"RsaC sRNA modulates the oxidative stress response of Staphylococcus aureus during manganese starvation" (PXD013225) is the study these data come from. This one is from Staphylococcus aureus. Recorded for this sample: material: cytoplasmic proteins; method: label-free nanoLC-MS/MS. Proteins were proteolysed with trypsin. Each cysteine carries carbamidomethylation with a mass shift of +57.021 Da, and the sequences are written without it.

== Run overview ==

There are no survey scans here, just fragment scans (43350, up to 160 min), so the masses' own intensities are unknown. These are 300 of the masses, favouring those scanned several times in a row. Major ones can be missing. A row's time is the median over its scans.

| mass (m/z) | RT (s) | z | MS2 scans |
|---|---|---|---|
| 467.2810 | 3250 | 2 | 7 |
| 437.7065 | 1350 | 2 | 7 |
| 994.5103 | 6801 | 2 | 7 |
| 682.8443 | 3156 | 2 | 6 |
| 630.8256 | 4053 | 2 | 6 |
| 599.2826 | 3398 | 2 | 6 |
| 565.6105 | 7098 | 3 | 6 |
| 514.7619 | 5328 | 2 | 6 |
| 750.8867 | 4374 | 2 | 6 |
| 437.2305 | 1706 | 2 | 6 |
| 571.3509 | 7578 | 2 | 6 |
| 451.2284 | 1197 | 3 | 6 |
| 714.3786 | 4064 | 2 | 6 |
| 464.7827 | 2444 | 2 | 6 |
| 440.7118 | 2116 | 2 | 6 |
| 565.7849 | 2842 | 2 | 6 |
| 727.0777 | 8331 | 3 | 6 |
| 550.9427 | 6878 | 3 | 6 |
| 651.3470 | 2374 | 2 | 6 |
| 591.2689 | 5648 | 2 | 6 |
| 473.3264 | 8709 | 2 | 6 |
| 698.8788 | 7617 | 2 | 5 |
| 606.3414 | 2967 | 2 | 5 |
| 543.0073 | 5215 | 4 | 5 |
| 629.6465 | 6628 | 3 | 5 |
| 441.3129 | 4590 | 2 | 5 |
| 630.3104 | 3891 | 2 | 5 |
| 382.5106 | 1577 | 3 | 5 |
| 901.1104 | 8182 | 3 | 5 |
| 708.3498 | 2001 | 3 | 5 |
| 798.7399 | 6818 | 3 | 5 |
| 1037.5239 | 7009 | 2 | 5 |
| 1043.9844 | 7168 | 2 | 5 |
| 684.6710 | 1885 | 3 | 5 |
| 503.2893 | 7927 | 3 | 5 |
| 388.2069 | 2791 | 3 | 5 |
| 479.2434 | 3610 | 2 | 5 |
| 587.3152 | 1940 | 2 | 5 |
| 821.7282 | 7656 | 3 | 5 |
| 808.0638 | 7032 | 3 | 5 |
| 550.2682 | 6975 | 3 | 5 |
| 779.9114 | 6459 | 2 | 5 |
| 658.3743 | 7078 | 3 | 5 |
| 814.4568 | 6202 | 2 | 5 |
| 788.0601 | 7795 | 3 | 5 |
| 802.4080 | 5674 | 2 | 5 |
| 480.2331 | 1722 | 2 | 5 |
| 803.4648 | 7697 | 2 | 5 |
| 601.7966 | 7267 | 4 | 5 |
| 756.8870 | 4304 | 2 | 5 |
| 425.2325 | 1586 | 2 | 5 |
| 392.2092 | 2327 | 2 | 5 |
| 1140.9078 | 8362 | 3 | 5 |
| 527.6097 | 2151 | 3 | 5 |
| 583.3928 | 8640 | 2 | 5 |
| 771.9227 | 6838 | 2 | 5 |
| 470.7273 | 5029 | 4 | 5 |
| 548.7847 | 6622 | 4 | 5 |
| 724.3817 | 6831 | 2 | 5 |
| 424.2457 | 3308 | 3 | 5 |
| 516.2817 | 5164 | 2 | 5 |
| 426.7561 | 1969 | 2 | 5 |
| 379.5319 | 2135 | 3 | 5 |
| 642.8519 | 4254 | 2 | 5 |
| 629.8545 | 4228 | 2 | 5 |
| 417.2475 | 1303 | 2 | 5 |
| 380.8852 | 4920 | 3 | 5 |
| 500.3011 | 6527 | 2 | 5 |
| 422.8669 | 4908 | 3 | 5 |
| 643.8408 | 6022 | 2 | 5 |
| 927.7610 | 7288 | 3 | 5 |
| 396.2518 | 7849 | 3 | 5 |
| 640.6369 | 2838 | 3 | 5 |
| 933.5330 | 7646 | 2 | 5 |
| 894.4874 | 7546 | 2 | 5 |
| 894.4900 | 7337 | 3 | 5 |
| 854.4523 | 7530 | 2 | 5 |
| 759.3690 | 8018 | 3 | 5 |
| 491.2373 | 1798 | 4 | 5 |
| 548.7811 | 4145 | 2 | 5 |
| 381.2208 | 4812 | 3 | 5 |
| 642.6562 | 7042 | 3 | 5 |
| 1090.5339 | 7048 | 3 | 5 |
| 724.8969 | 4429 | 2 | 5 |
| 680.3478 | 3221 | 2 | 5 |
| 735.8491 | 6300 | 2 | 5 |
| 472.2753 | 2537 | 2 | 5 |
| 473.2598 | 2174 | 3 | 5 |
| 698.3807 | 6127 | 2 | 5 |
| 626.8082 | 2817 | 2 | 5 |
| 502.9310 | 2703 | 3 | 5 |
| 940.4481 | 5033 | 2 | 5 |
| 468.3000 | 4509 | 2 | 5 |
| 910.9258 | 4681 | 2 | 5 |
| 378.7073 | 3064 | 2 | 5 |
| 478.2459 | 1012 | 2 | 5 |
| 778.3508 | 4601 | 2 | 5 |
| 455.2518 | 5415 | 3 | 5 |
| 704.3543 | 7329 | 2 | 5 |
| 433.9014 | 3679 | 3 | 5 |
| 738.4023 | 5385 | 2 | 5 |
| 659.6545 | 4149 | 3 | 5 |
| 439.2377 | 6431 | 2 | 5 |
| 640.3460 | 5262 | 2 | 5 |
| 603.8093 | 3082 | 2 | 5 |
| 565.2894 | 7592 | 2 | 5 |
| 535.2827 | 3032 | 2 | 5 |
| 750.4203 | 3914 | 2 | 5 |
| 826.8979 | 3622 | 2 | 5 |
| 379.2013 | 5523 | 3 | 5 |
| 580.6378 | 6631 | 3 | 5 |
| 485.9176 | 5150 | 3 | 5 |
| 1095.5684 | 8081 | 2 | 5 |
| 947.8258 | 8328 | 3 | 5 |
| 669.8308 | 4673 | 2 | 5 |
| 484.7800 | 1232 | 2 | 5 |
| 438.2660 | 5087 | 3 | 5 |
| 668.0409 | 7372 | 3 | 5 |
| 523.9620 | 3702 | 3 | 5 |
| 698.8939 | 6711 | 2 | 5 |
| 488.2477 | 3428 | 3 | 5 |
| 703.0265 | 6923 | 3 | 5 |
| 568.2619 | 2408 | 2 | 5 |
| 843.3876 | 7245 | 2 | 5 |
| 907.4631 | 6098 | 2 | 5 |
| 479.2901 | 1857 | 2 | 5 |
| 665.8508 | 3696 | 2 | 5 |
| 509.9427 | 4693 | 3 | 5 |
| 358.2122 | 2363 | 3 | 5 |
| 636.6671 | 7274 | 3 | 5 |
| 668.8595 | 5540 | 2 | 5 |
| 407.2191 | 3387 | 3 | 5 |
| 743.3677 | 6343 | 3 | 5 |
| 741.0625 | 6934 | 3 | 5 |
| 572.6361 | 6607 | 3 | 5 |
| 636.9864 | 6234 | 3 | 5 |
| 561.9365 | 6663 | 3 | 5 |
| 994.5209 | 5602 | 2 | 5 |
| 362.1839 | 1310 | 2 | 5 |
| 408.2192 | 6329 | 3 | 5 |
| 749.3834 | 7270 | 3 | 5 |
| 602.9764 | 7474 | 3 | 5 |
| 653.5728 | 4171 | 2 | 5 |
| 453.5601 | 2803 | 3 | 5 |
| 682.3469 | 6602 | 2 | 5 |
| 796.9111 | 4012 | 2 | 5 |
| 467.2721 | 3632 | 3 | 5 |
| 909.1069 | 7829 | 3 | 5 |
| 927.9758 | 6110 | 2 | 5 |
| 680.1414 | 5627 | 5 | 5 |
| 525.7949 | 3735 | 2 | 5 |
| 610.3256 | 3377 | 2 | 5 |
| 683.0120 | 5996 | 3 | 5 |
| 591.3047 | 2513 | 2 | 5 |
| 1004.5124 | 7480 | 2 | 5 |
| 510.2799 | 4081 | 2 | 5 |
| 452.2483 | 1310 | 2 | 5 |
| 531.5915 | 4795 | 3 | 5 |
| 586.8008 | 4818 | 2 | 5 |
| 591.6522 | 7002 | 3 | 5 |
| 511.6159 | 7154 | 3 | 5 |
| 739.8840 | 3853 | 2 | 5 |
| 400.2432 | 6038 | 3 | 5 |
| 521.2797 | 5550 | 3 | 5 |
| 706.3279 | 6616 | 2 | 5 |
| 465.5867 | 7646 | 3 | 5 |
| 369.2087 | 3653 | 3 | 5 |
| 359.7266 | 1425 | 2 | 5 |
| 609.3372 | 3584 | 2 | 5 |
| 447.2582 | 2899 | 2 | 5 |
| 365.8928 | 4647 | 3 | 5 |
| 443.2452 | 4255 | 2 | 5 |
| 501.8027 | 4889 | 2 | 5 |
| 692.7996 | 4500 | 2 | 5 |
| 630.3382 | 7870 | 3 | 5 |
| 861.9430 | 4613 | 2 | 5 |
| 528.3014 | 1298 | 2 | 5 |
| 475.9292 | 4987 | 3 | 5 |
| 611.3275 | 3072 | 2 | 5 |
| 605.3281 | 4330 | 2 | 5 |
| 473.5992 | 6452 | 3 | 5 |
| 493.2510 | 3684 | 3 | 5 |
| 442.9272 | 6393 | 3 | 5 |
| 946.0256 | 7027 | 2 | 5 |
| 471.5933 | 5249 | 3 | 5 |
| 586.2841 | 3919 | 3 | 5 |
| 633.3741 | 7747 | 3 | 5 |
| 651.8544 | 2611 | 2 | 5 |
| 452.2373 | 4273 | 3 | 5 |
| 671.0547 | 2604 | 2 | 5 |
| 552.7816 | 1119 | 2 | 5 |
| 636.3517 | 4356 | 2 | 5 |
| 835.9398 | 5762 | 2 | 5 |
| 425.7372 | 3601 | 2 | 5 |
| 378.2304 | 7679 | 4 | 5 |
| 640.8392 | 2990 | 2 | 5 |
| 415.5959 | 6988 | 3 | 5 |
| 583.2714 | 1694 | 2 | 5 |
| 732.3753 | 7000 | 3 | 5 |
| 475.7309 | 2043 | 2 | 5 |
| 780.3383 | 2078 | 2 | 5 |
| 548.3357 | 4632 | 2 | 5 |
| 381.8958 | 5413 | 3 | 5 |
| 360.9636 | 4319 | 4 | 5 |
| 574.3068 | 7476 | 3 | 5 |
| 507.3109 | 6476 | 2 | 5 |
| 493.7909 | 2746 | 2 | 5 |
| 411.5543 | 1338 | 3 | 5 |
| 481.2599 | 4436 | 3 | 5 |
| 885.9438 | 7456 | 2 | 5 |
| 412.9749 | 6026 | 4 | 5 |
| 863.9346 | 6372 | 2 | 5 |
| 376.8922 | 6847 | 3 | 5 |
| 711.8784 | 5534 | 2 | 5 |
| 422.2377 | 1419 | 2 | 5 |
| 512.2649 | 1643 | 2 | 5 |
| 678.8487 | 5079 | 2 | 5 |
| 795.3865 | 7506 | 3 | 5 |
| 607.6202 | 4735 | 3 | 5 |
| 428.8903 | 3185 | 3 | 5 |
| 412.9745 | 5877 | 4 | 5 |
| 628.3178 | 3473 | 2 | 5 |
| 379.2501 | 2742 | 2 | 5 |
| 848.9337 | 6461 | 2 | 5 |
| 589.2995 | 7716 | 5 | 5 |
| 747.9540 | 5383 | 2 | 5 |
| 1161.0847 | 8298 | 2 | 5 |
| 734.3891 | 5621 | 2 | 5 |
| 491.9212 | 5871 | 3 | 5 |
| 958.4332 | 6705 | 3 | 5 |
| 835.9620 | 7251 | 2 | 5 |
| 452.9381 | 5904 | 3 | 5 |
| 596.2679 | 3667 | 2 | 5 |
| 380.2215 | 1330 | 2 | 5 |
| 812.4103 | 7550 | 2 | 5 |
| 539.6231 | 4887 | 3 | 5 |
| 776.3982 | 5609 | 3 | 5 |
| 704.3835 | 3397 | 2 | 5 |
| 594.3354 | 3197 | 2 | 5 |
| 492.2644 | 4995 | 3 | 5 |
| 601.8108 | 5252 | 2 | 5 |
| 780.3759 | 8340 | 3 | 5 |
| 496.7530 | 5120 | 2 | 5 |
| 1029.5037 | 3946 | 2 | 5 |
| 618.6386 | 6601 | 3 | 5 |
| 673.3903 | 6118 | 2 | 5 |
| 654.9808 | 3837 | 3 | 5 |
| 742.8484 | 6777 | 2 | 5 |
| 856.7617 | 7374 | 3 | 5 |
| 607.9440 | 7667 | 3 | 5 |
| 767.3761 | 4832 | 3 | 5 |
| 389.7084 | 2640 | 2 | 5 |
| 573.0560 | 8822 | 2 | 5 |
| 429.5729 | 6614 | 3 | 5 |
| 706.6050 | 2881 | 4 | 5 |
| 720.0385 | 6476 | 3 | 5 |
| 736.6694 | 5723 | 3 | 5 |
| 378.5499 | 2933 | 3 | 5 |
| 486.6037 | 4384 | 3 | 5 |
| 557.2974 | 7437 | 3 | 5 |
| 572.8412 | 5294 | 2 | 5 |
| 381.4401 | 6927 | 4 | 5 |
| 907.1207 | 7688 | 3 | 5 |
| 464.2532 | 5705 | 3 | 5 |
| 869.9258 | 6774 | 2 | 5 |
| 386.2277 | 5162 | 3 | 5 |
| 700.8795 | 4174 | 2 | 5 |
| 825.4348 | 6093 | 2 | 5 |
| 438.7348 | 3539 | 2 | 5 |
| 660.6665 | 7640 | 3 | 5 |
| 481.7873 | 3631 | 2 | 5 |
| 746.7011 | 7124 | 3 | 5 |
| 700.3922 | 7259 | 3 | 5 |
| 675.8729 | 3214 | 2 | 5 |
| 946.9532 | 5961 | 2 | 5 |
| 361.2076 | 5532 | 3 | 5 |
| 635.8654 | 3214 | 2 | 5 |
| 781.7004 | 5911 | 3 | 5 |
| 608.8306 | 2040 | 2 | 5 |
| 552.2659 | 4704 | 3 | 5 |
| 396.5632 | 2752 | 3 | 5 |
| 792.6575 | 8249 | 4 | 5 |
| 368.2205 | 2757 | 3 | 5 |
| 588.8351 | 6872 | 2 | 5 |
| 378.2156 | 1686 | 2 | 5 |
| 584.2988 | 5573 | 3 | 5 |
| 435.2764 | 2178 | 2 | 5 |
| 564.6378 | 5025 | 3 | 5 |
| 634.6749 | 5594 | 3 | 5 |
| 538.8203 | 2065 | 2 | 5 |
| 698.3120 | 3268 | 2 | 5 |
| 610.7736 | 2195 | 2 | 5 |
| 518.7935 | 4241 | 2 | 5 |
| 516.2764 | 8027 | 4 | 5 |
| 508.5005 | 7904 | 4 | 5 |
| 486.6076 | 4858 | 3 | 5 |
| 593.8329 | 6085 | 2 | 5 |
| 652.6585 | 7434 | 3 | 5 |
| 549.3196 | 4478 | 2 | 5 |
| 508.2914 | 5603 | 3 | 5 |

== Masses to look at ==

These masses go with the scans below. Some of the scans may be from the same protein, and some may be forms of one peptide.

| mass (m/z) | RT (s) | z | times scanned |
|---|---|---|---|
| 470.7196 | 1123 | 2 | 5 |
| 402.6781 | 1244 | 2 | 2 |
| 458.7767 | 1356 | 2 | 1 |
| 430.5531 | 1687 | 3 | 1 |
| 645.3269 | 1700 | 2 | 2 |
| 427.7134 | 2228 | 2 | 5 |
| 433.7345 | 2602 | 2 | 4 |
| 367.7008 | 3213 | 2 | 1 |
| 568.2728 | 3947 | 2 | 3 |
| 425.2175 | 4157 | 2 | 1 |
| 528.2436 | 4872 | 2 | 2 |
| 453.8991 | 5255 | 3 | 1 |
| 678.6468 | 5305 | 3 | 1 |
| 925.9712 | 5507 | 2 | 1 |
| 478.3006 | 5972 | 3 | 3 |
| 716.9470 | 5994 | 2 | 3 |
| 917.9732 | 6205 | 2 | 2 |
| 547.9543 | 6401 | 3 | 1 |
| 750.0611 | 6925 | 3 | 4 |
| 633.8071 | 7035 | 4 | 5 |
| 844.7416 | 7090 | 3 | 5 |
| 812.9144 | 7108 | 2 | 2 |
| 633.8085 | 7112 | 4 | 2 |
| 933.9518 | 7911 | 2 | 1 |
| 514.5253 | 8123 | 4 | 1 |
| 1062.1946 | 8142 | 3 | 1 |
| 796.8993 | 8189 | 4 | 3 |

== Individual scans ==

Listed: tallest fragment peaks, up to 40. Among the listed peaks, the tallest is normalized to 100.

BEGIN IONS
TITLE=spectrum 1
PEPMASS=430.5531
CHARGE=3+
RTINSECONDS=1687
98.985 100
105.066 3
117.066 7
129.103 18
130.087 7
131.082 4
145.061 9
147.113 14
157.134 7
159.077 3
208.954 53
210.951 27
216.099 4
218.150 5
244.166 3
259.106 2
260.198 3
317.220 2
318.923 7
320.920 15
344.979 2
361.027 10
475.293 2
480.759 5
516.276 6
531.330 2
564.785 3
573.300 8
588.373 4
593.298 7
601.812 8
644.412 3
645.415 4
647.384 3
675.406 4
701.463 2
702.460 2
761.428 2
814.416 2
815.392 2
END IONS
Best candidate: SGNASQREELAK
Assignment confidence: 99%
Peak annotations:
a2: 117.066
y1-H2O: 129.103
y1-NH3: 130.087
b2: 145.061
y1: 147.113
y2: 218.150
b3: 259.106
y8 2+: 480.759
y9 2+: 516.276
y10-NH3 2+: 564.785
y10 2+: 573.300
y11-NH3 2+: 593.298
y11 2+: 601.812

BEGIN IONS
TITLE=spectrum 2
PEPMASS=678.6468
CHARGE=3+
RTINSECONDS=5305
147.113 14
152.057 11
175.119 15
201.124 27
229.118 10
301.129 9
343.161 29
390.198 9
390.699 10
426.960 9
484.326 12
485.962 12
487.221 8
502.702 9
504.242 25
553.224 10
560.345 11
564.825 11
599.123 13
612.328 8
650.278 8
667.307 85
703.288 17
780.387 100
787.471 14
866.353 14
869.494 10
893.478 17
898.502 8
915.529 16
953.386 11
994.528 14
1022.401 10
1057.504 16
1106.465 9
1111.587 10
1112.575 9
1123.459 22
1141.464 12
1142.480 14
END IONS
Best candidate: TKNDEDYSSTILYNNEK
Assignment confidence: 99%
Peak annotations:
y1: 147.113
y3: 390.198
y6 2+: 390.699
y4-NH3: 487.221
y4: 504.242
y5-NH3: 650.278
y5: 667.307
b6: 703.288
y6: 780.387
b7: 866.353
y7: 893.478
b8: 953.386
y8: 994.528
b9-H2O: 1022.401
b10-H2O: 1123.459
b10: 1141.464

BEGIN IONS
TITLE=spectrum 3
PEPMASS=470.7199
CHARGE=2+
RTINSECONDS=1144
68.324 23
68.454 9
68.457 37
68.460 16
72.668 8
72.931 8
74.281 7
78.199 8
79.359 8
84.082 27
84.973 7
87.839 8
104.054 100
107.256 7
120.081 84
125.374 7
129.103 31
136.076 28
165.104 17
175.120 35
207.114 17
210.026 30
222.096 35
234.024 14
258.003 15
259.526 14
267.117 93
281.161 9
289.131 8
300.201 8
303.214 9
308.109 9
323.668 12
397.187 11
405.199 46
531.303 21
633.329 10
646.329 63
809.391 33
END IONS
Best candidate: MYDNNKR
Assignment confidence: 99%
Peak annotations:
immonium K-NH3: 84.082
immonium M: 104.054
immonium Y: 136.076
y1: 175.120
a2: 267.117
y2: 303.214
y5 2+: 323.668
y6 2+: 405.199
y4: 531.303
y5: 646.329
y6: 809.391

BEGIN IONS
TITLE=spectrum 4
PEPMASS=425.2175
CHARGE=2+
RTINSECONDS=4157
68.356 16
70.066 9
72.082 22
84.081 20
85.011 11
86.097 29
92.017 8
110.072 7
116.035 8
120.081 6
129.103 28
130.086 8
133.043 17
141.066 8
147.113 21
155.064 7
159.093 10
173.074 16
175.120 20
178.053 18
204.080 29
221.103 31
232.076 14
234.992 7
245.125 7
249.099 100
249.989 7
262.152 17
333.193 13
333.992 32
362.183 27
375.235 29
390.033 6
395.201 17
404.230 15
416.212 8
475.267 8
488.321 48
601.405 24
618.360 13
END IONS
Best candidate: CATLAWK
Assignment confidence: 99%
Peak annotations:
immonium K-NH3: 84.081
immonium L/I: 86.097
y1-H2O: 129.103
y1-NH3: 130.086
a1: 133.043
y1: 147.113
immonium W: 159.093
a2: 204.080
b2: 232.076
y2: 333.193
y3: 404.230
p-H2O 2+: 416.212
y5: 618.360

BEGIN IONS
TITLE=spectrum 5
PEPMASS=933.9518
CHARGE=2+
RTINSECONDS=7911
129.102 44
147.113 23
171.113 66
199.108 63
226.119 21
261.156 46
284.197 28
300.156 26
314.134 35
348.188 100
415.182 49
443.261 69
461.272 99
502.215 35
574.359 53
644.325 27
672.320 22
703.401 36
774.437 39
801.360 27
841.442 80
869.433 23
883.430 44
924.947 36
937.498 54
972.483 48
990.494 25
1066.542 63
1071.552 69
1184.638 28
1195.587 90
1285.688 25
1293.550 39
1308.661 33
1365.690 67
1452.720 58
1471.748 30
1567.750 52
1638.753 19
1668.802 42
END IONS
Best candidate: TPTDSGLEEYAEILSNK
Assignment confidence: 99%
Peak annotations:
y1-H2O: 129.102
y1: 147.113
a2: 171.113
b2: 199.108
y2: 261.156
b3: 300.156
PTD internal: 314.134
y3: 348.188
b4: 415.182
y4-H2O: 443.261
y4: 461.272
b5: 502.215
y5: 574.359
a7: 644.325
b7: 672.320
y6: 703.401
y7: 774.437
b8: 801.360
y16 2+: 883.430
p-H2O 2+: 924.947
y8: 937.498
y9: 1066.542
y10: 1195.587
b12: 1293.550
y11: 1308.661
y12: 1365.690
y13: 1452.720
y14: 1567.750
y15: 1668.802

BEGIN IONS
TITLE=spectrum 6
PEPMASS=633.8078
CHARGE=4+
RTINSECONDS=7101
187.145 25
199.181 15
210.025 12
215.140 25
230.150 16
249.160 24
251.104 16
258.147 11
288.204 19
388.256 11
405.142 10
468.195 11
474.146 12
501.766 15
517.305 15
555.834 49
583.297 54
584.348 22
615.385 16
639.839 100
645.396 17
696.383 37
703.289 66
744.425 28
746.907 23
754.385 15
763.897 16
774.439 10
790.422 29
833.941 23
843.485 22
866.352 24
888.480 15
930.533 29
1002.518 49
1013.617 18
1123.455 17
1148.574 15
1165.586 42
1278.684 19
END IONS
Against scan 2, the neutral mass is about 498.28 Da heavier. Recurring here: scan 2's b6 and b7. Moved by the same mass: that scan's y1 to 645.396 (y5 here), y3 to 888.480 (y7 here), y4 to 1002.518 (y8 here), y5 to 1165.586 (y9 here), y6 to 1278.684 (y10 here).
Best candidate: TKNDEDYSSTILYNNEKELQK
Assignment confidence: 99%
Peak annotations:
TI-CO internal: 187.145
TI internal: 215.140
b2: 230.150
YS internal: 251.104
y2-NH3: 258.147
y3: 388.256
b8-H2O 2+: 468.195
NDED internal: 474.146
y8 2+: 501.766
y4: 517.305
y9 2+: 583.297
y10 2+: 639.839
y5: 645.396
y11 2+: 696.383
b6: 703.289
y12 2+: 746.907
y6: 774.439
y13 2+: 790.422
y14 2+: 833.941
b7: 866.352
y7: 888.480
y8: 1002.518
b10-H2O: 1123.455
y9-NH3: 1148.574
y9: 1165.586
y10: 1278.684

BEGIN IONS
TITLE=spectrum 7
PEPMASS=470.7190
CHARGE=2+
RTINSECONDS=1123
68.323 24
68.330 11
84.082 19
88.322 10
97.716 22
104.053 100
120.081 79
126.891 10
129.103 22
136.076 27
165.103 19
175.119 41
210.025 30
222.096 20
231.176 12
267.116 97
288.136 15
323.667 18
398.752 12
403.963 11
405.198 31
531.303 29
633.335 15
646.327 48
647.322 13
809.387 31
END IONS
Same precursor as scan 3 and at about the same time. The peaks in common include that scan's y1, y4, y5, y5 2+, y6 and y6 2+.
Best candidate: MYDNNKR
Assignment confidence: 95%
Peak annotations:
immonium K-NH3: 84.082
immonium M: 104.053
immonium Y: 136.076
y1: 175.119
a2: 267.116
y5 2+: 323.667
y6 2+: 405.198
y4: 531.303
y5: 646.327
y6: 809.387

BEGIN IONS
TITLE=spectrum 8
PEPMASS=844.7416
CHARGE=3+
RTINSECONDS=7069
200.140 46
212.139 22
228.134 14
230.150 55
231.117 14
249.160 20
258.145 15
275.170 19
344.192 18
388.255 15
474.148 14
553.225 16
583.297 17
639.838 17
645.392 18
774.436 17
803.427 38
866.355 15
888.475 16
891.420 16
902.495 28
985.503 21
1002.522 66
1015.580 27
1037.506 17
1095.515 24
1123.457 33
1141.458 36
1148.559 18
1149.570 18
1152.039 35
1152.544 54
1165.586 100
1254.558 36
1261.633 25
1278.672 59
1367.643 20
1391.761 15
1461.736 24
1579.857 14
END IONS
Same neutral mass as scan 6, at another charge. Recurring here: scan 6's y5, y6, y7, y8, y9, y9 2+, y10 and y10 2+.
Best candidate: TKNDEDYSSTILYNNEKELQK
Assignment confidence: 99%
Peak annotations:
b2-H2O: 212.139
b2: 230.150
y2-NH3: 258.145
y2: 275.170
b3: 344.192
y3: 388.255
NDED internal: 474.148
y9 2+: 583.297
y10 2+: 639.838
y5: 645.392
y6: 774.436
b7: 866.355
y7: 888.475
y8-NH3: 985.503
y8: 1002.522
y17 2+: 1037.506
b10-H2O: 1123.457
b10: 1141.458
y9-NH3: 1148.559
y9-NH3 13C: 1149.570
y19 2+: 1152.039
y19 2+ 13C: 1152.544
y9: 1165.586
b11: 1254.558
y10-NH3: 1261.633
y10: 1278.672
b12: 1367.643
y11: 1391.761
y13: 1579.857

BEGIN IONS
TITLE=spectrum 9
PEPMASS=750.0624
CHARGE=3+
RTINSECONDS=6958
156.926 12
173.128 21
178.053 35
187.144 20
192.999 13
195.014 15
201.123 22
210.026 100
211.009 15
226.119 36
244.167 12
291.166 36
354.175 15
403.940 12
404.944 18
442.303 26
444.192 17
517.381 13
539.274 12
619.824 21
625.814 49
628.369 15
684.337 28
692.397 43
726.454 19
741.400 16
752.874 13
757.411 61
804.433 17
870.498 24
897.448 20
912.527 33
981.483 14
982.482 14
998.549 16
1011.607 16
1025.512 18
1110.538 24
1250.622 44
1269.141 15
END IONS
Best candidate: GDLKTLEIQPQQNVYMVSGK
Assignment confidence: 90%
Peak annotations:
y3: 291.166
QPQ internal: 354.175
y11 2+: 625.814
b6: 628.369
y6: 684.337
b7: 757.411
b8: 870.498
y8: 897.448
b9: 998.549
y9: 1025.512
y11: 1250.622

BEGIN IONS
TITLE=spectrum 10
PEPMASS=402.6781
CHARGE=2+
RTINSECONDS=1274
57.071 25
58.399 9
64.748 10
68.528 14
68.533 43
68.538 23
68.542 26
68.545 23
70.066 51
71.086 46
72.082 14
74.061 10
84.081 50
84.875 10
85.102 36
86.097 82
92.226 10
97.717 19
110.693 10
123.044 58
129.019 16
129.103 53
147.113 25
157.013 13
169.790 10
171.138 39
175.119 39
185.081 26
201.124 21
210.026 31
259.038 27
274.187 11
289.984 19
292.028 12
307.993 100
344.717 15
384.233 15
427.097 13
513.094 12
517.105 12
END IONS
Best candidate: no peptide assigned

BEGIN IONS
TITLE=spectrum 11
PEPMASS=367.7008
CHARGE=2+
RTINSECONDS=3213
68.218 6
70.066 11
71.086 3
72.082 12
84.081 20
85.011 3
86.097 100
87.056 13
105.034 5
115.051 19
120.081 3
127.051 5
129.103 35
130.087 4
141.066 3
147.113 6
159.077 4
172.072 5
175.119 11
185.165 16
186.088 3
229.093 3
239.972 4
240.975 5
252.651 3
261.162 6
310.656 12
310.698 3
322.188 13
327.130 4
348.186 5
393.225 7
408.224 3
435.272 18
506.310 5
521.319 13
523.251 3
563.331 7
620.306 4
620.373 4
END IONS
Best candidate: GGGGALFR
Assignment confidence: 99%
Peak annotations:
immonium L/I: 86.097
a2: 87.056
b2: 115.051
immonium F: 120.081
b3: 172.072
y1: 175.119
GGA internal: 186.088
b4: 229.093
LF internal: 261.162
y2: 322.188
y3: 435.272
y4: 506.310
y5: 563.331

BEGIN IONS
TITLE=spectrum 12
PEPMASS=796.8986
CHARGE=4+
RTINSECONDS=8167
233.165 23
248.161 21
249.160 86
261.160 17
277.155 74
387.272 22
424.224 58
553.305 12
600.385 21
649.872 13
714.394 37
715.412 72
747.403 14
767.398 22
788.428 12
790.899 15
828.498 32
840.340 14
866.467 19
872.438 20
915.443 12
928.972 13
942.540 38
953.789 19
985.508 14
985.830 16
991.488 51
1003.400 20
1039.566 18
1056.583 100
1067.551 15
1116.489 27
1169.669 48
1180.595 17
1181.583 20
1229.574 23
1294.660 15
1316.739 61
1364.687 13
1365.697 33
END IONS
Best candidate: VIIDTEDHEYIIYTQNDQKVYNELTK
Assignment confidence: 90%
Peak annotations:
y2: 248.161
y9-NH3 2+: 553.305
y6: 767.398
y13 2+: 790.899
y7: 866.467
y14 2+: 872.438
y22 3+: 915.443
y15 2+: 928.972
y23 3+: 953.789
y16 2+: 985.508
y24 3+: 991.488

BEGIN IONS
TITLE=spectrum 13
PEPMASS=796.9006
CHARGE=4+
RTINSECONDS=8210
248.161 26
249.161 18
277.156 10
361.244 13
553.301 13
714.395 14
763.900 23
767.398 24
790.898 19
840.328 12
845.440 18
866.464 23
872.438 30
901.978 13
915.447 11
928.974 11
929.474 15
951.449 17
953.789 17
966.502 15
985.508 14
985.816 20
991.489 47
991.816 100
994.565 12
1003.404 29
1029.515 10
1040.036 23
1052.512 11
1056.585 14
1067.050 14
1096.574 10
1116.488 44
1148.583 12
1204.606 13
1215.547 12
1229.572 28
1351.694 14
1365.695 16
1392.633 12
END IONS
The same precursor as scan 12. Shared peaks include that scan's y7, y13 2+, y14 2+, y15 2+, y16 2+, y22 3+, y23 3+ and y24 3+.
Best candidate: VIIDTEDHEYIIYTQNDQKVYNELTK
Assignment confidence: 99%
Peak annotations:
y2: 248.161
y3: 361.244
y9-NH3 2+: 553.301
y6: 767.398
y13 2+: 790.898
y7: 866.464
y14 2+: 872.438
y22 3+: 915.447
y15 2+: 928.974
y15 2+ 13C: 929.474
y23 3+: 953.789
y16 2+: 985.508
y24 3+: 991.489
y24 3+ 13C: 991.816
y8: 994.565
y17 2+: 1067.050
b10: 1215.547
y11: 1351.694

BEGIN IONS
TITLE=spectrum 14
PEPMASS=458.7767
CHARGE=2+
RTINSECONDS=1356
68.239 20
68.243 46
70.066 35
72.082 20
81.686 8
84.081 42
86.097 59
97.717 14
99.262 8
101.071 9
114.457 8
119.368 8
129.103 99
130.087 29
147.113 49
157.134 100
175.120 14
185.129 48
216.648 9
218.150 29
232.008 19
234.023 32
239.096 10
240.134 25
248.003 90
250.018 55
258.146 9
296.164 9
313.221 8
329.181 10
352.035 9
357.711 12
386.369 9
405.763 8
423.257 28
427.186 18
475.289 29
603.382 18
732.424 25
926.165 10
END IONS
Best candidate: ALEKGTVAK
Assignment confidence: 99%
Peak annotations:
immonium V: 72.082
immonium K-NH3: 84.081
immonium L/I: 86.097
y1-H2O: 129.103
y1-NH3: 130.087
y1: 147.113
a2: 157.134
b2: 185.129
y2: 218.150
EK-H2O internal: 240.134
EK internal: 258.146
b3-H2O: 296.164
GTVA internal: 329.181
y7-H2O 2+: 357.711
y8 2+: 423.257
y5: 475.289
y6: 603.382
y7: 732.424

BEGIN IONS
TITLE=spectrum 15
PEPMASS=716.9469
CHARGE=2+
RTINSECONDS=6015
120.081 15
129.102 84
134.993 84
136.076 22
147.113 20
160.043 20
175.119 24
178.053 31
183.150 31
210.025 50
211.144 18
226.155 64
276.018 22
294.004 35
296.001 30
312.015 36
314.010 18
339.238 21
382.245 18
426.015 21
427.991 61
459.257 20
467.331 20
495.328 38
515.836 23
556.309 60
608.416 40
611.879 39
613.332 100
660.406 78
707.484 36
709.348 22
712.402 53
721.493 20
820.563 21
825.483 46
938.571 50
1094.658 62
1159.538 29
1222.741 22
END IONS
Best candidate: IPKGVLLVGPPGTGK
Assignment confidence: 99%
Peak annotations:
y1-H2O: 129.102
y1: 147.113
a2: 183.150
b2: 211.144
PK internal: 226.155
b3: 339.238
PKGV internal: 382.245
y5: 459.257
a5: 467.331
b5: 495.328
y6: 556.309
b6: 608.416
y13 2+: 611.879
y7: 613.332
y14 2+: 660.406
y8: 712.402
b7: 721.493
b8: 820.563
y9: 825.483
y10: 938.571
y12: 1094.658
y13: 1222.741

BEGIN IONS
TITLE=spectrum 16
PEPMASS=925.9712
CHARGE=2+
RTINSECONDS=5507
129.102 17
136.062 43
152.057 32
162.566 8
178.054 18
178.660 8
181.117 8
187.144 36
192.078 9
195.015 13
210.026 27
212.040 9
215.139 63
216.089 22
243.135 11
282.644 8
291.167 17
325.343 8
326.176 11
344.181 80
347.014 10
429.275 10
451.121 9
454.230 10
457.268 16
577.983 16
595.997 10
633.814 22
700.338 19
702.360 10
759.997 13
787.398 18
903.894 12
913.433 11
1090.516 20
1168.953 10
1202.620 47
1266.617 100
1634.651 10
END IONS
Best candidate: TLEIQPQQNVYM(ox)VSGK
Assignment confidence: 90%
Peak annotations:
y1-H2O: 129.102
a2: 187.144
b2: 215.139
LE internal: 243.135
y3: 291.167
b3-H2O: 326.176
b3: 344.181
a4: 429.275
b4: 457.268
y11 2+: 633.814
y6: 700.338
y8: 913.433
y11-CH4SO: 1202.620
y11: 1266.617

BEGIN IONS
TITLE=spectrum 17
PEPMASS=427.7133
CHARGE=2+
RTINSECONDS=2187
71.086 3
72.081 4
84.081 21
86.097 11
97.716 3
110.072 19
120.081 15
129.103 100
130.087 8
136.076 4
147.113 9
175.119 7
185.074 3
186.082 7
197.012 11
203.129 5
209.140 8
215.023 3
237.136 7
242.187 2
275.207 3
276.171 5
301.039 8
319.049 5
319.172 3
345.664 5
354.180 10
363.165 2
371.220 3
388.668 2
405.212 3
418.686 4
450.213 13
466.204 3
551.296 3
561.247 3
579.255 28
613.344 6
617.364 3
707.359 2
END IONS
Best candidate: FKEMGSR
Assignment confidence: 99%
Peak annotations:
immonium K-NH3: 84.081
immonium F: 120.081
y1: 175.119
b2: 276.171
y3: 319.172
y6-NH3 2+: 345.664
y6 2+: 354.180
b3: 405.212
y4: 450.213
y5-H2O: 561.247
y5: 579.255

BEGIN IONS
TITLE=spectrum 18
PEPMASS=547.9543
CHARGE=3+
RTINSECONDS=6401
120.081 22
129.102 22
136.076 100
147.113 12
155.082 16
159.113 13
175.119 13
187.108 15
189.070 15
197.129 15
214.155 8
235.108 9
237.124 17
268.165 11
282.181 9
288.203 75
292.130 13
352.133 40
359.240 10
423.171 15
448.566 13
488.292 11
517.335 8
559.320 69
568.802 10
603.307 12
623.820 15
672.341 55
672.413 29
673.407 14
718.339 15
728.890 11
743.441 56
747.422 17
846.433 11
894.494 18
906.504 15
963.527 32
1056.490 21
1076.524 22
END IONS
Best candidate: QLTYNQFTEKLEK
Assignment confidence: 90%
Peak annotations:
immonium F: 120.081
y1-H2O: 129.102
immonium Y: 136.076
y1: 147.113
a2: 214.155
y4: 517.335
y9 2+: 568.802
y6: 747.422
y7: 894.494
Likely also present: MGYAIAEALR, 2+, precursor 547.79. Ions: y1 175.119, b2 189.070, y2 288.203, b3 352.133, y3 359.240, b4 423.171, y5 559.320, y7 743.441, y8 906.504, y9 963.527

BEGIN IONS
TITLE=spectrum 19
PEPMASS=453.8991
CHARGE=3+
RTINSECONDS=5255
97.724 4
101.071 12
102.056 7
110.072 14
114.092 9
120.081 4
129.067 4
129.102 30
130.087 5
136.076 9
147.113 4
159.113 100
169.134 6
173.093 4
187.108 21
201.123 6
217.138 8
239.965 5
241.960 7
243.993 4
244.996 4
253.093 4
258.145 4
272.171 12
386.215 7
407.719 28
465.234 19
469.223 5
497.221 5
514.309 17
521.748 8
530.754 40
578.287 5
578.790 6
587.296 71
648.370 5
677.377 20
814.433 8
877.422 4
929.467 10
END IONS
Best candidate: SVIMDHYKNPR
Assignment confidence: 99%
Peak annotations:
immonium H: 110.072
immonium Y: 136.076
a2: 159.113
b2: 187.108
DH internal: 253.093
y2: 272.171
y3: 386.215
y6 2+: 407.719
y7 2+: 465.234
IMDH internal: 497.221
y4: 514.309
y8-H2O 2+: 521.748
y8 2+: 530.754
y9-H2O 2+: 578.287
y9-H2O 2+ 13C: 578.790
y9 2+: 587.296
y5: 677.377
y6: 814.433
y7: 929.467

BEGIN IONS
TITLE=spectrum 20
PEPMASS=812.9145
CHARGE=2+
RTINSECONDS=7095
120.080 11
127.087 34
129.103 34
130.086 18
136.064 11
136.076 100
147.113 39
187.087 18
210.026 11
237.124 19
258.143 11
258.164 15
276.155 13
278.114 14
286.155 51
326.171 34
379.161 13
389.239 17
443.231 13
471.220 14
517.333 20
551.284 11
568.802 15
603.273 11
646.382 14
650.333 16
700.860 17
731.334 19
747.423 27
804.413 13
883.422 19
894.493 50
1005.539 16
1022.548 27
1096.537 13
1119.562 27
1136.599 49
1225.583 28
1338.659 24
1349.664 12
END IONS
Against scan 18, this peptide measures about 17.03 Da lighter. The peaks in common include that scan's y1, y4, y6, y7 and y9 2+.
Best candidate: (pyro)-QLTYNQFTEKLEK
Assignment confidence: 99%
Peak annotations:
immonium F: 120.080
y1-H2O: 129.103
y1-NH3: 130.086
immonium Y: 136.076
y1: 147.113
y2-H2O: 258.143
y2: 276.155
YN internal: 278.114
b3: 326.171
TYN internal: 379.161
y3: 389.239
b4-H2O: 471.220
y4: 517.333
y9 2+: 568.802
b5: 603.273
y5: 646.382
y10 2+: 650.333
y11 2+: 700.860
b6: 731.334
y6: 747.423
y7: 894.493
y8: 1022.548
y9-NH3: 1119.562
y9: 1136.599
b11: 1349.664

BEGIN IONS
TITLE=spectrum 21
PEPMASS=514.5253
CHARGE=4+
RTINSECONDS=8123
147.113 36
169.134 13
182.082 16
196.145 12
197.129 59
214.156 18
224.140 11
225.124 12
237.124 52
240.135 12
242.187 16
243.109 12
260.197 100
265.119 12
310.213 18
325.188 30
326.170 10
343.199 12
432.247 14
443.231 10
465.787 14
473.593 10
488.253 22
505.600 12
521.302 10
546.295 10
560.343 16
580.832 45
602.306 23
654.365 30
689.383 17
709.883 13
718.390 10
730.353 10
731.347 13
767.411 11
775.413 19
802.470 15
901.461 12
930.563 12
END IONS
Against scan 18, the neutral mass is about 413.23 Da heavier. Shared peaks include scan 18's y1. Moved by the same mass, divided by the ion's charge: scan 18's y4 to 930.563 (y8 here), y9 2+ to 775.413 (y13 2+ here).
Best candidate: QLTYNQFTEKLEKGDLK
Assignment confidence: 99%
Peak annotations:
y1: 147.113
a2: 214.156
b2-H2O: 224.140
b2-NH3: 225.124
TY-CO internal: 237.124
y2-H2O: 242.187
NQ internal: 243.109
y2: 260.197
TY internal: 265.119
b3-H2O: 325.188
b3-NH3: 326.170
b3: 343.199
y4: 432.247
y8 2+: 465.787
b4-H2O: 488.253
y9-H2O 2+: 521.302
y5: 560.343
y10 2+: 580.832
y11 2+: 654.365
y6: 689.383
y12-NH3 2+: 709.883
y12 2+: 718.390
b6-H2O: 730.353
y13 2+: 775.413
y7: 802.470
y8: 930.563

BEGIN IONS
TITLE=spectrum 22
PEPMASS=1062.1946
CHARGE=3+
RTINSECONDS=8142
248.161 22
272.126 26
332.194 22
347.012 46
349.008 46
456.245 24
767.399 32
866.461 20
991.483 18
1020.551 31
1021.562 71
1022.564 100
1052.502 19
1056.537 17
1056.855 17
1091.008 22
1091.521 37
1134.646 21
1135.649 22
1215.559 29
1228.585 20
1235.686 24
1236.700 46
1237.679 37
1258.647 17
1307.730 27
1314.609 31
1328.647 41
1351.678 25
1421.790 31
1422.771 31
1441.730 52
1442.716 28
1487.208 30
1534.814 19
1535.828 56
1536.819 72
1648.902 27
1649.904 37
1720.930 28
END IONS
Same neutral mass as scan 12, in a different charge state and at about the same time. Recurring here: scan 12's y2, y6, y7 and y24 3+.
Best candidate: VIIDTEDHEYIIYTQNDQKVYNELTK
Assignment confidence: 90%
Peak annotations:
y2: 248.161
y6: 767.399
y7: 866.461
y24 3+: 991.483
b9: 1052.502
p-NH3 3+: 1056.537
b10: 1215.559
b11: 1328.647
y11: 1351.678
b12: 1441.730

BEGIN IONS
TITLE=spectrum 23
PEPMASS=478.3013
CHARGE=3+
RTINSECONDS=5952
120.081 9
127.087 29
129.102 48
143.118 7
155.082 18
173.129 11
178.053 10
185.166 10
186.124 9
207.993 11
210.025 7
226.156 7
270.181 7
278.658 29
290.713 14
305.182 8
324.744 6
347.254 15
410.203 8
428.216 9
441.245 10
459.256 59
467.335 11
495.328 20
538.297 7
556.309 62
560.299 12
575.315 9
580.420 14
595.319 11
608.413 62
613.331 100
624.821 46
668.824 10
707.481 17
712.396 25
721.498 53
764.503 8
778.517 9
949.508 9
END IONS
The same neutral mass as scan 15, at another charge. The peaks in common include that scan's b5, b6, b7, y5, y6, y7 and y8.
Best candidate: IPKGVLLVGPPGTGK
Assignment confidence: 99%
Peak annotations:
GP-CO internal: 127.087
y1-H2O: 129.102
GP internal: 155.082
y2-H2O: 186.124
PK internal: 226.156
GVL internal: 270.181
y6 2+: 278.658
y3: 305.182
PPGTG internal: 410.203
y5-H2O: 441.245
y5: 459.256
a5: 467.335
b5: 495.328
y6-H2O: 538.297
y6: 556.309
a6: 580.420
y7-H2O: 595.319
b6: 608.413
y7: 613.331
y8: 712.396
b7: 721.498

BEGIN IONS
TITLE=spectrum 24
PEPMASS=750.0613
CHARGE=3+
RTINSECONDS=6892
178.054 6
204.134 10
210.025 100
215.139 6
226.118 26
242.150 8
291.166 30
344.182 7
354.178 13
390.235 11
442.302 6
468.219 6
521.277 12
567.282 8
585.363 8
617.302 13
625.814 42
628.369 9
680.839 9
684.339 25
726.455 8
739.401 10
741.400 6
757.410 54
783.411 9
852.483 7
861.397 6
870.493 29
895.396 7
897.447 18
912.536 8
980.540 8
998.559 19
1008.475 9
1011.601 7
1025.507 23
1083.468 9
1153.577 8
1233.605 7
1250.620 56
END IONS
The same precursor as scan 9. Recurring here: that scan's b8, b9, y3, y6, y8, y9, y11 and y11 2+.
Best candidate: GDLKTLEIQPQQNVYMVSGK
Assignment confidence: 99%
Peak annotations:
y2: 204.134
TL internal: 215.139
QP internal: 226.118
IQ internal: 242.150
y3: 291.166
TLE internal: 344.182
QPQ internal: 354.178
y4: 390.235
PQQN internal: 468.219
y5: 521.277
y11-NH3 2+: 617.302
y11 2+: 625.814
b6: 628.369
y12-H2O 2+: 680.839
y6: 684.339
b7-H2O: 739.401
b7: 757.410
y7: 783.411
b8-H2O: 852.483
b8: 870.493
y8: 897.447
b9-H2O: 980.540
b9: 998.559
y9-NH3: 1008.475
y9: 1025.507
y10: 1153.577
y11-NH3: 1233.605
y11: 1250.620

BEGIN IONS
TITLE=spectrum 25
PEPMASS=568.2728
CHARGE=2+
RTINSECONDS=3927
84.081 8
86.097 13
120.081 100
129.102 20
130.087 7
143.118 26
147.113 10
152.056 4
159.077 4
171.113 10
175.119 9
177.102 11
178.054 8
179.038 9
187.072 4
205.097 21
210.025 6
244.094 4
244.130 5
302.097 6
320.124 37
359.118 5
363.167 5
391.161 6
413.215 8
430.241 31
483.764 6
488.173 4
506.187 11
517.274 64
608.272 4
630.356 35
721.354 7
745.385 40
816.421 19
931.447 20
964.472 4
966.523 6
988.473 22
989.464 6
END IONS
Best candidate: FGDADISPGTR
Assignment confidence: 99%
Peak annotations:
immonium L/I: 86.097
immonium F: 120.081
GT internal: 159.077
y1: 175.119
a2: 177.102
DA internal: 187.072
b2: 205.097
GDA internal: 244.094
DAD internal: 302.097
b3: 320.124
GDAD internal: 359.118
a4: 363.167
b4: 391.161
y4-NH3: 413.215
y4: 430.241
b5-H2O: 488.173
b5: 506.187
y5: 517.274
y6: 630.356
y7: 745.385
y8: 816.421
y9: 931.447
y10: 988.473

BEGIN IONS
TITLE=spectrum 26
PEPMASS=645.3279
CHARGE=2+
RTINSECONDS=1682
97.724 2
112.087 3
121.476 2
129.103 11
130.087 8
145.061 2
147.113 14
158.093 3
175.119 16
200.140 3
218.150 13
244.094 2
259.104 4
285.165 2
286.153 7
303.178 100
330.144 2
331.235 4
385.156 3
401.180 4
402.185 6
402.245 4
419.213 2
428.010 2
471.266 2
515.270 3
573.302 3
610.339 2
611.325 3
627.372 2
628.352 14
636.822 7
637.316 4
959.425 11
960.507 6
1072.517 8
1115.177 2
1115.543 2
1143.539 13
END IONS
The same neutral mass as scan 1, at another charge and at about the same time. Recurring here: that scan's b2, b3, y1, y2 and y10 2+.
Best candidate: SGNASQREELAK
Assignment confidence: 99%
Peak annotations:
immonium R-NH3: 112.087
y1-H2O: 129.103
y1-NH3: 130.087
b2: 145.061
y1: 147.113
y2-H2O: 200.140
y2: 218.150
b3: 259.104
b4: 330.144
y3: 331.235
NASQ internal: 401.180
y10 2+: 573.302
p-NH3 2+: 636.822
b9: 959.425
y8: 960.507
b10: 1072.517
a11: 1115.543
b11: 1143.539

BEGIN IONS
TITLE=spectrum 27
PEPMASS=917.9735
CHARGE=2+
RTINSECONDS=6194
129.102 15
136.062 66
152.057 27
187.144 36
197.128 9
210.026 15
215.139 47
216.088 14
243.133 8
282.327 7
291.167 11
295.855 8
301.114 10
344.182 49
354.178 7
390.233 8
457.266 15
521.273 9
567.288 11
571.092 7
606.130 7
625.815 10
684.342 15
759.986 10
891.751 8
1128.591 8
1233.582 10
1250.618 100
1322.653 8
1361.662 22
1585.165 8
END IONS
Compared with scan 16, this peptide measures about 16.00 Da lighter. The peaks in common include that scan's b2, b3, b4 and y3. Shifted by that mass, divided by the ion's charge: scan 16's y6 to 684.342, y11 to 1250.618, y11 2+ to 625.815.
Best candidate: TLEIQPQQNVYMVSGK
Assignment confidence: 99%
Peak annotations:
y1-H2O: 129.102
a2: 187.144
b2-H2O: 197.128
b2: 215.139
LE internal: 243.133
y3: 291.167
b3: 344.182
QPQ internal: 354.178
y4: 390.233
b4: 457.266
y5: 521.273
PQQNV internal: 567.288
y11 2+: 625.815
y6: 684.342
y11-NH3: 1233.582
y11: 1250.618
y12-NH3: 1361.662

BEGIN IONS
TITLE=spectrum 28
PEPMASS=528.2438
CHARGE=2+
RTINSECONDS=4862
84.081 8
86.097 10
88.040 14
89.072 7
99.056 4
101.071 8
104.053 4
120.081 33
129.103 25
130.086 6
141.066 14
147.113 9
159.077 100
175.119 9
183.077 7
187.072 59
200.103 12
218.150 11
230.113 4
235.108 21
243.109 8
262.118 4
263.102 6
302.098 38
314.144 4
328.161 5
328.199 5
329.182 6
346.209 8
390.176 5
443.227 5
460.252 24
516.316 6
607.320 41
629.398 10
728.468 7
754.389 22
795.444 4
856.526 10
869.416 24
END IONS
Best candidate: DADFFNQAK
Assignment confidence: 99%
Peak annotations:
immonium K-NH3: 84.081
a1: 88.040
immonium Q: 101.071
immonium F: 120.081
y1-H2O: 129.103
y1-NH3: 130.086
y1: 147.113
a2: 159.077
b2: 187.072
QA internal: 200.103
y2: 218.150
DF-CO internal: 235.108
NQ internal: 243.109
FN internal: 262.118
DF internal: 263.102
b3: 302.098
NQA internal: 314.144
y3-H2O: 328.199
y3-NH3: 329.182
y3: 346.209
FNQ internal: 390.176
y4-NH3: 443.227
y4: 460.252
y5: 607.320
y6: 754.389
y7: 869.416

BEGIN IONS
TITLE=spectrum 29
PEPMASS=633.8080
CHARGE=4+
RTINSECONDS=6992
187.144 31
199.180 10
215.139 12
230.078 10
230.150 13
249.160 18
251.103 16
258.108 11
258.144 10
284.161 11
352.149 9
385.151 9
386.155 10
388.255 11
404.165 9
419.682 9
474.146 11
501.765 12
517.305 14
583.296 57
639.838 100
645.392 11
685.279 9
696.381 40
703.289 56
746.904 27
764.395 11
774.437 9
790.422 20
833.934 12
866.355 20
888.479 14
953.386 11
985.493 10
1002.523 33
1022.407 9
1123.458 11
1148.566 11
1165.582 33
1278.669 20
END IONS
Same neutral mass as scan 8, in a different charge state. The peaks in common include that scan's y5, y6, y7, y8, y9, y9 2+, y10 and y10 2+.
Best candidate: TKNDEDYSSTILYNNEKELQK
Assignment confidence: 99%
Peak annotations:
TI-CO internal: 187.144
TI internal: 215.139
ND internal: 230.078
b2: 230.150
YS internal: 251.103
y2-NH3: 258.144
b6 2+: 352.149
y3: 388.255
NDED internal: 474.146
y8 2+: 501.765
y9 2+: 583.296
y10 2+: 639.838
y5: 645.392
b6-H2O: 685.279
y11 2+: 696.381
b6: 703.289
y12 2+: 746.904
y6: 774.437
y13 2+: 790.422
y14 2+: 833.934
b7: 866.355
y7: 888.479
b8: 953.386
y8-NH3: 985.493
y8: 1002.523
b9-H2O: 1022.407
b10-H2O: 1123.458
y9-NH3: 1148.566
y9: 1165.582
y10: 1278.669

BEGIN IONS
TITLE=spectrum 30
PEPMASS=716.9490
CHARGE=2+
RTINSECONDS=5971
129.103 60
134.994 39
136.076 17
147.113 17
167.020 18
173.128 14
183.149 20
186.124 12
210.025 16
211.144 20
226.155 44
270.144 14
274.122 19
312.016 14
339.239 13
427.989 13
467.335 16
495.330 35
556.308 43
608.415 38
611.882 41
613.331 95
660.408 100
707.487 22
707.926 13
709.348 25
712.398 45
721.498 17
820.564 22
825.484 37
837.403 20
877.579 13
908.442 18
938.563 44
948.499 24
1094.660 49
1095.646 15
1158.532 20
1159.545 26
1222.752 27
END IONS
The same neutral mass as scan 23, in a different charge state and at about the same time. The peaks in common include scan 23's b5, b6, b7, y6, y7 and y8.
Best candidate: IPKGVLLVGPPGTGK
Assignment confidence: 99%
Peak annotations:
y1-H2O: 129.103
y1: 147.113
a2: 183.149
y2-H2O: 186.124
b2: 211.144
PK internal: 226.155
b3: 339.239
a5: 467.335
b5: 495.330
y6: 556.308
b6: 608.415
y13 2+: 611.882
y7: 613.331
y14 2+: 660.408
y8: 712.398
b7: 721.498
b8: 820.564
y9: 825.484
b9: 877.579
y10: 938.563
y12: 1094.660
y13: 1222.752

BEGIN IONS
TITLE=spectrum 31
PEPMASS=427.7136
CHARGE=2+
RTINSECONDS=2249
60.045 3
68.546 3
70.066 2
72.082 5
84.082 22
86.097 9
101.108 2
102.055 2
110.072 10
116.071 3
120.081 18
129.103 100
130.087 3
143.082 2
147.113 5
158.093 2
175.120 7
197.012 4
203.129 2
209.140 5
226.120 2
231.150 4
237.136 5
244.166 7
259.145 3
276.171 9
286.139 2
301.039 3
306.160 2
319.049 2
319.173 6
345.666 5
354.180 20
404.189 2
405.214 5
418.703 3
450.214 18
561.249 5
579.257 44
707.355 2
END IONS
Same precursor as scan 17. Shared peaks include scan 17's b2, b3, y1, y3, y4, y5 and y6 2+.
Best candidate: FKEMGSR
Assignment confidence: 99%
Peak annotations:
immonium S: 60.045
immonium K-NH3: 84.082
immonium K: 101.108
immonium E: 102.055
immonium F: 120.081
y1-NH3: 158.093
y1: 175.120
b2-NH3: 259.145
b2: 276.171
y3: 319.173
y6-NH3 2+: 345.666
y6 2+: 354.180
b3: 405.214
y4: 450.214
y5-H2O: 561.249
y5: 579.257
y6: 707.355

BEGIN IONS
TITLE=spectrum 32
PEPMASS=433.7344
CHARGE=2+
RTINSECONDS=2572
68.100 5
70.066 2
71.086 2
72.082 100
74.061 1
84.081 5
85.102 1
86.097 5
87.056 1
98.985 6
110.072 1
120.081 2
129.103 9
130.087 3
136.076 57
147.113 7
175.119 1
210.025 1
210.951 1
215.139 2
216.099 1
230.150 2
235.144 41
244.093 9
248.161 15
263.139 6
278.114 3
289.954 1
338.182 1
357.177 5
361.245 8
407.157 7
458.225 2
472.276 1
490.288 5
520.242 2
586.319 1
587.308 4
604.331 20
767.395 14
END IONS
Relative to scan 13, this peptide measures about 2318.12 Da lighter. Shared peaks include that scan's y2, y3 and y6.
Best candidate: VYNELTK
Assignment confidence: 99%
Peak annotations:
immonium V: 72.082
immonium T: 74.061
immonium K-NH3: 84.081
immonium L/I: 86.097
immonium N: 87.056
y1-H2O: 129.103
y1-NH3: 130.087
immonium Y: 136.076
y1: 147.113
LT internal: 215.139
NE-CO internal: 216.099
y2-H2O: 230.150
a2: 235.144
NE internal: 244.093
y2: 248.161
b2: 263.139
YN internal: 278.114
NEL internal: 357.177
y3: 361.245
YNE internal: 407.157
NELT internal: 458.225
y4-H2O: 472.276
y4: 490.288
YNEL internal: 520.242
y5-H2O: 586.319
y5-NH3: 587.308
y5: 604.331
y6: 767.395

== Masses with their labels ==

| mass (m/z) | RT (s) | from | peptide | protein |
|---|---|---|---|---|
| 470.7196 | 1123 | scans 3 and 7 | MYDNNKR | ftsH |
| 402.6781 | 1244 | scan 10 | unassigned | - |
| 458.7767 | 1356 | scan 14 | ALEKGTVAK | uscU |
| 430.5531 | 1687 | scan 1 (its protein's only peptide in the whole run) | SGNASQREELAK | Membrane protein (A0A380E1E5) (rests on one peptide) |
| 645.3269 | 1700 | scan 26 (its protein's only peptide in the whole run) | SGNASQREELAK | Membrane protein (A0A380E1E5) (rests on one peptide) |
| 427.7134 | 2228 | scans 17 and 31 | FKEMGSR | ftsH |
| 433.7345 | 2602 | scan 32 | VYNELTK | SAV2173 |
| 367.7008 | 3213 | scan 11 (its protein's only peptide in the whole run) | GGGGALFR | rpiA (rests on one peptide) |
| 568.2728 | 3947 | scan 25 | FGDADISPGTR | VOC family protein (A0AAP6WTM3) |
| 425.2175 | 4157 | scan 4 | CATLAWK | uscU |
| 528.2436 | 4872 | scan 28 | DADFFNQAK | VOC family protein (A0AAP6WTM3) |
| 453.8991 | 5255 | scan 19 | SVIMDHYKNPR | uscU |
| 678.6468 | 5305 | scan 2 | TKNDEDYSSTILYNNEK | ftsH |
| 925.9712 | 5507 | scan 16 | TLEIQPQQNVYM(ox)VSGK | ftsH |
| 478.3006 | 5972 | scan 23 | IPKGVLLVGPPGTGK | ftsH |
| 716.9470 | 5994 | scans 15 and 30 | IPKGVLLVGPPGTGK | ftsH |
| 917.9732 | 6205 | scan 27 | TLEIQPQQNVYMVSGK | ftsH |
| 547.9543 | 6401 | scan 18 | QLTYNQFTEKLEK | ftsH |
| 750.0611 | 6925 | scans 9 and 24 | GDLKTLEIQPQQNVYMVSGK | ftsH |
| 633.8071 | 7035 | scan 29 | TKNDEDYSSTILYNNEKELQK | ftsH |
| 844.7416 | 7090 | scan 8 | TKNDEDYSSTILYNNEKELQK | ftsH |
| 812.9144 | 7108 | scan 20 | (pyro)-QLTYNQFTEKLEK | ftsH |
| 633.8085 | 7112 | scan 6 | TKNDEDYSSTILYNNEKELQK | ftsH |
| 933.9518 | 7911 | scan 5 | TPTDSGLEEYAEILSNK | VOC family protein (A0AAP6WTM3) |
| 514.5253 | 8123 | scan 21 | QLTYNQFTEKLEKGDLK | ftsH |
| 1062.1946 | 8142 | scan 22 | VIIDTEDHEYIIYTQNDQKVYNELTK | SAV2173 |
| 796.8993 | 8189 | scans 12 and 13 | VIIDTEDHEYIIYTQNDQKVYNELTK | SAV2173 |

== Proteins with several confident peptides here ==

- Scans 2, 3, 6, 7, 8, 9, 15, 16, 17, 18, 20, 21, 23, 24, 27, 29, 30 and 31: 9 peptides of ATP-dependent zinc metalloprotease FtsH (ftsH, A0A0E7WS66). These scans cover residues 34-87, 154-160 and 190-211 of its 697 residues.
- Scans 4, 14 and 19: 3 peptides of Iron-sulfur cluster assembly scaffold protein IscU (uscU, W8TN88). These scans cover residues 12-22 and 128-143 of its 154 residues.
- Scans 5, 25 and 28: 3 peptides of VOC family protein (G0Z31_10010, A0AAP6WTM3). These scans cover residues 39-49, 72-88 and 224-232 of its 269 residues.
- Scans 12, 13, 22 and 32: 2 peptides of UPF0457 protein SAV2173 (SAV2173, Q931G8). These scans cover residues 61-86 of its 86 residues.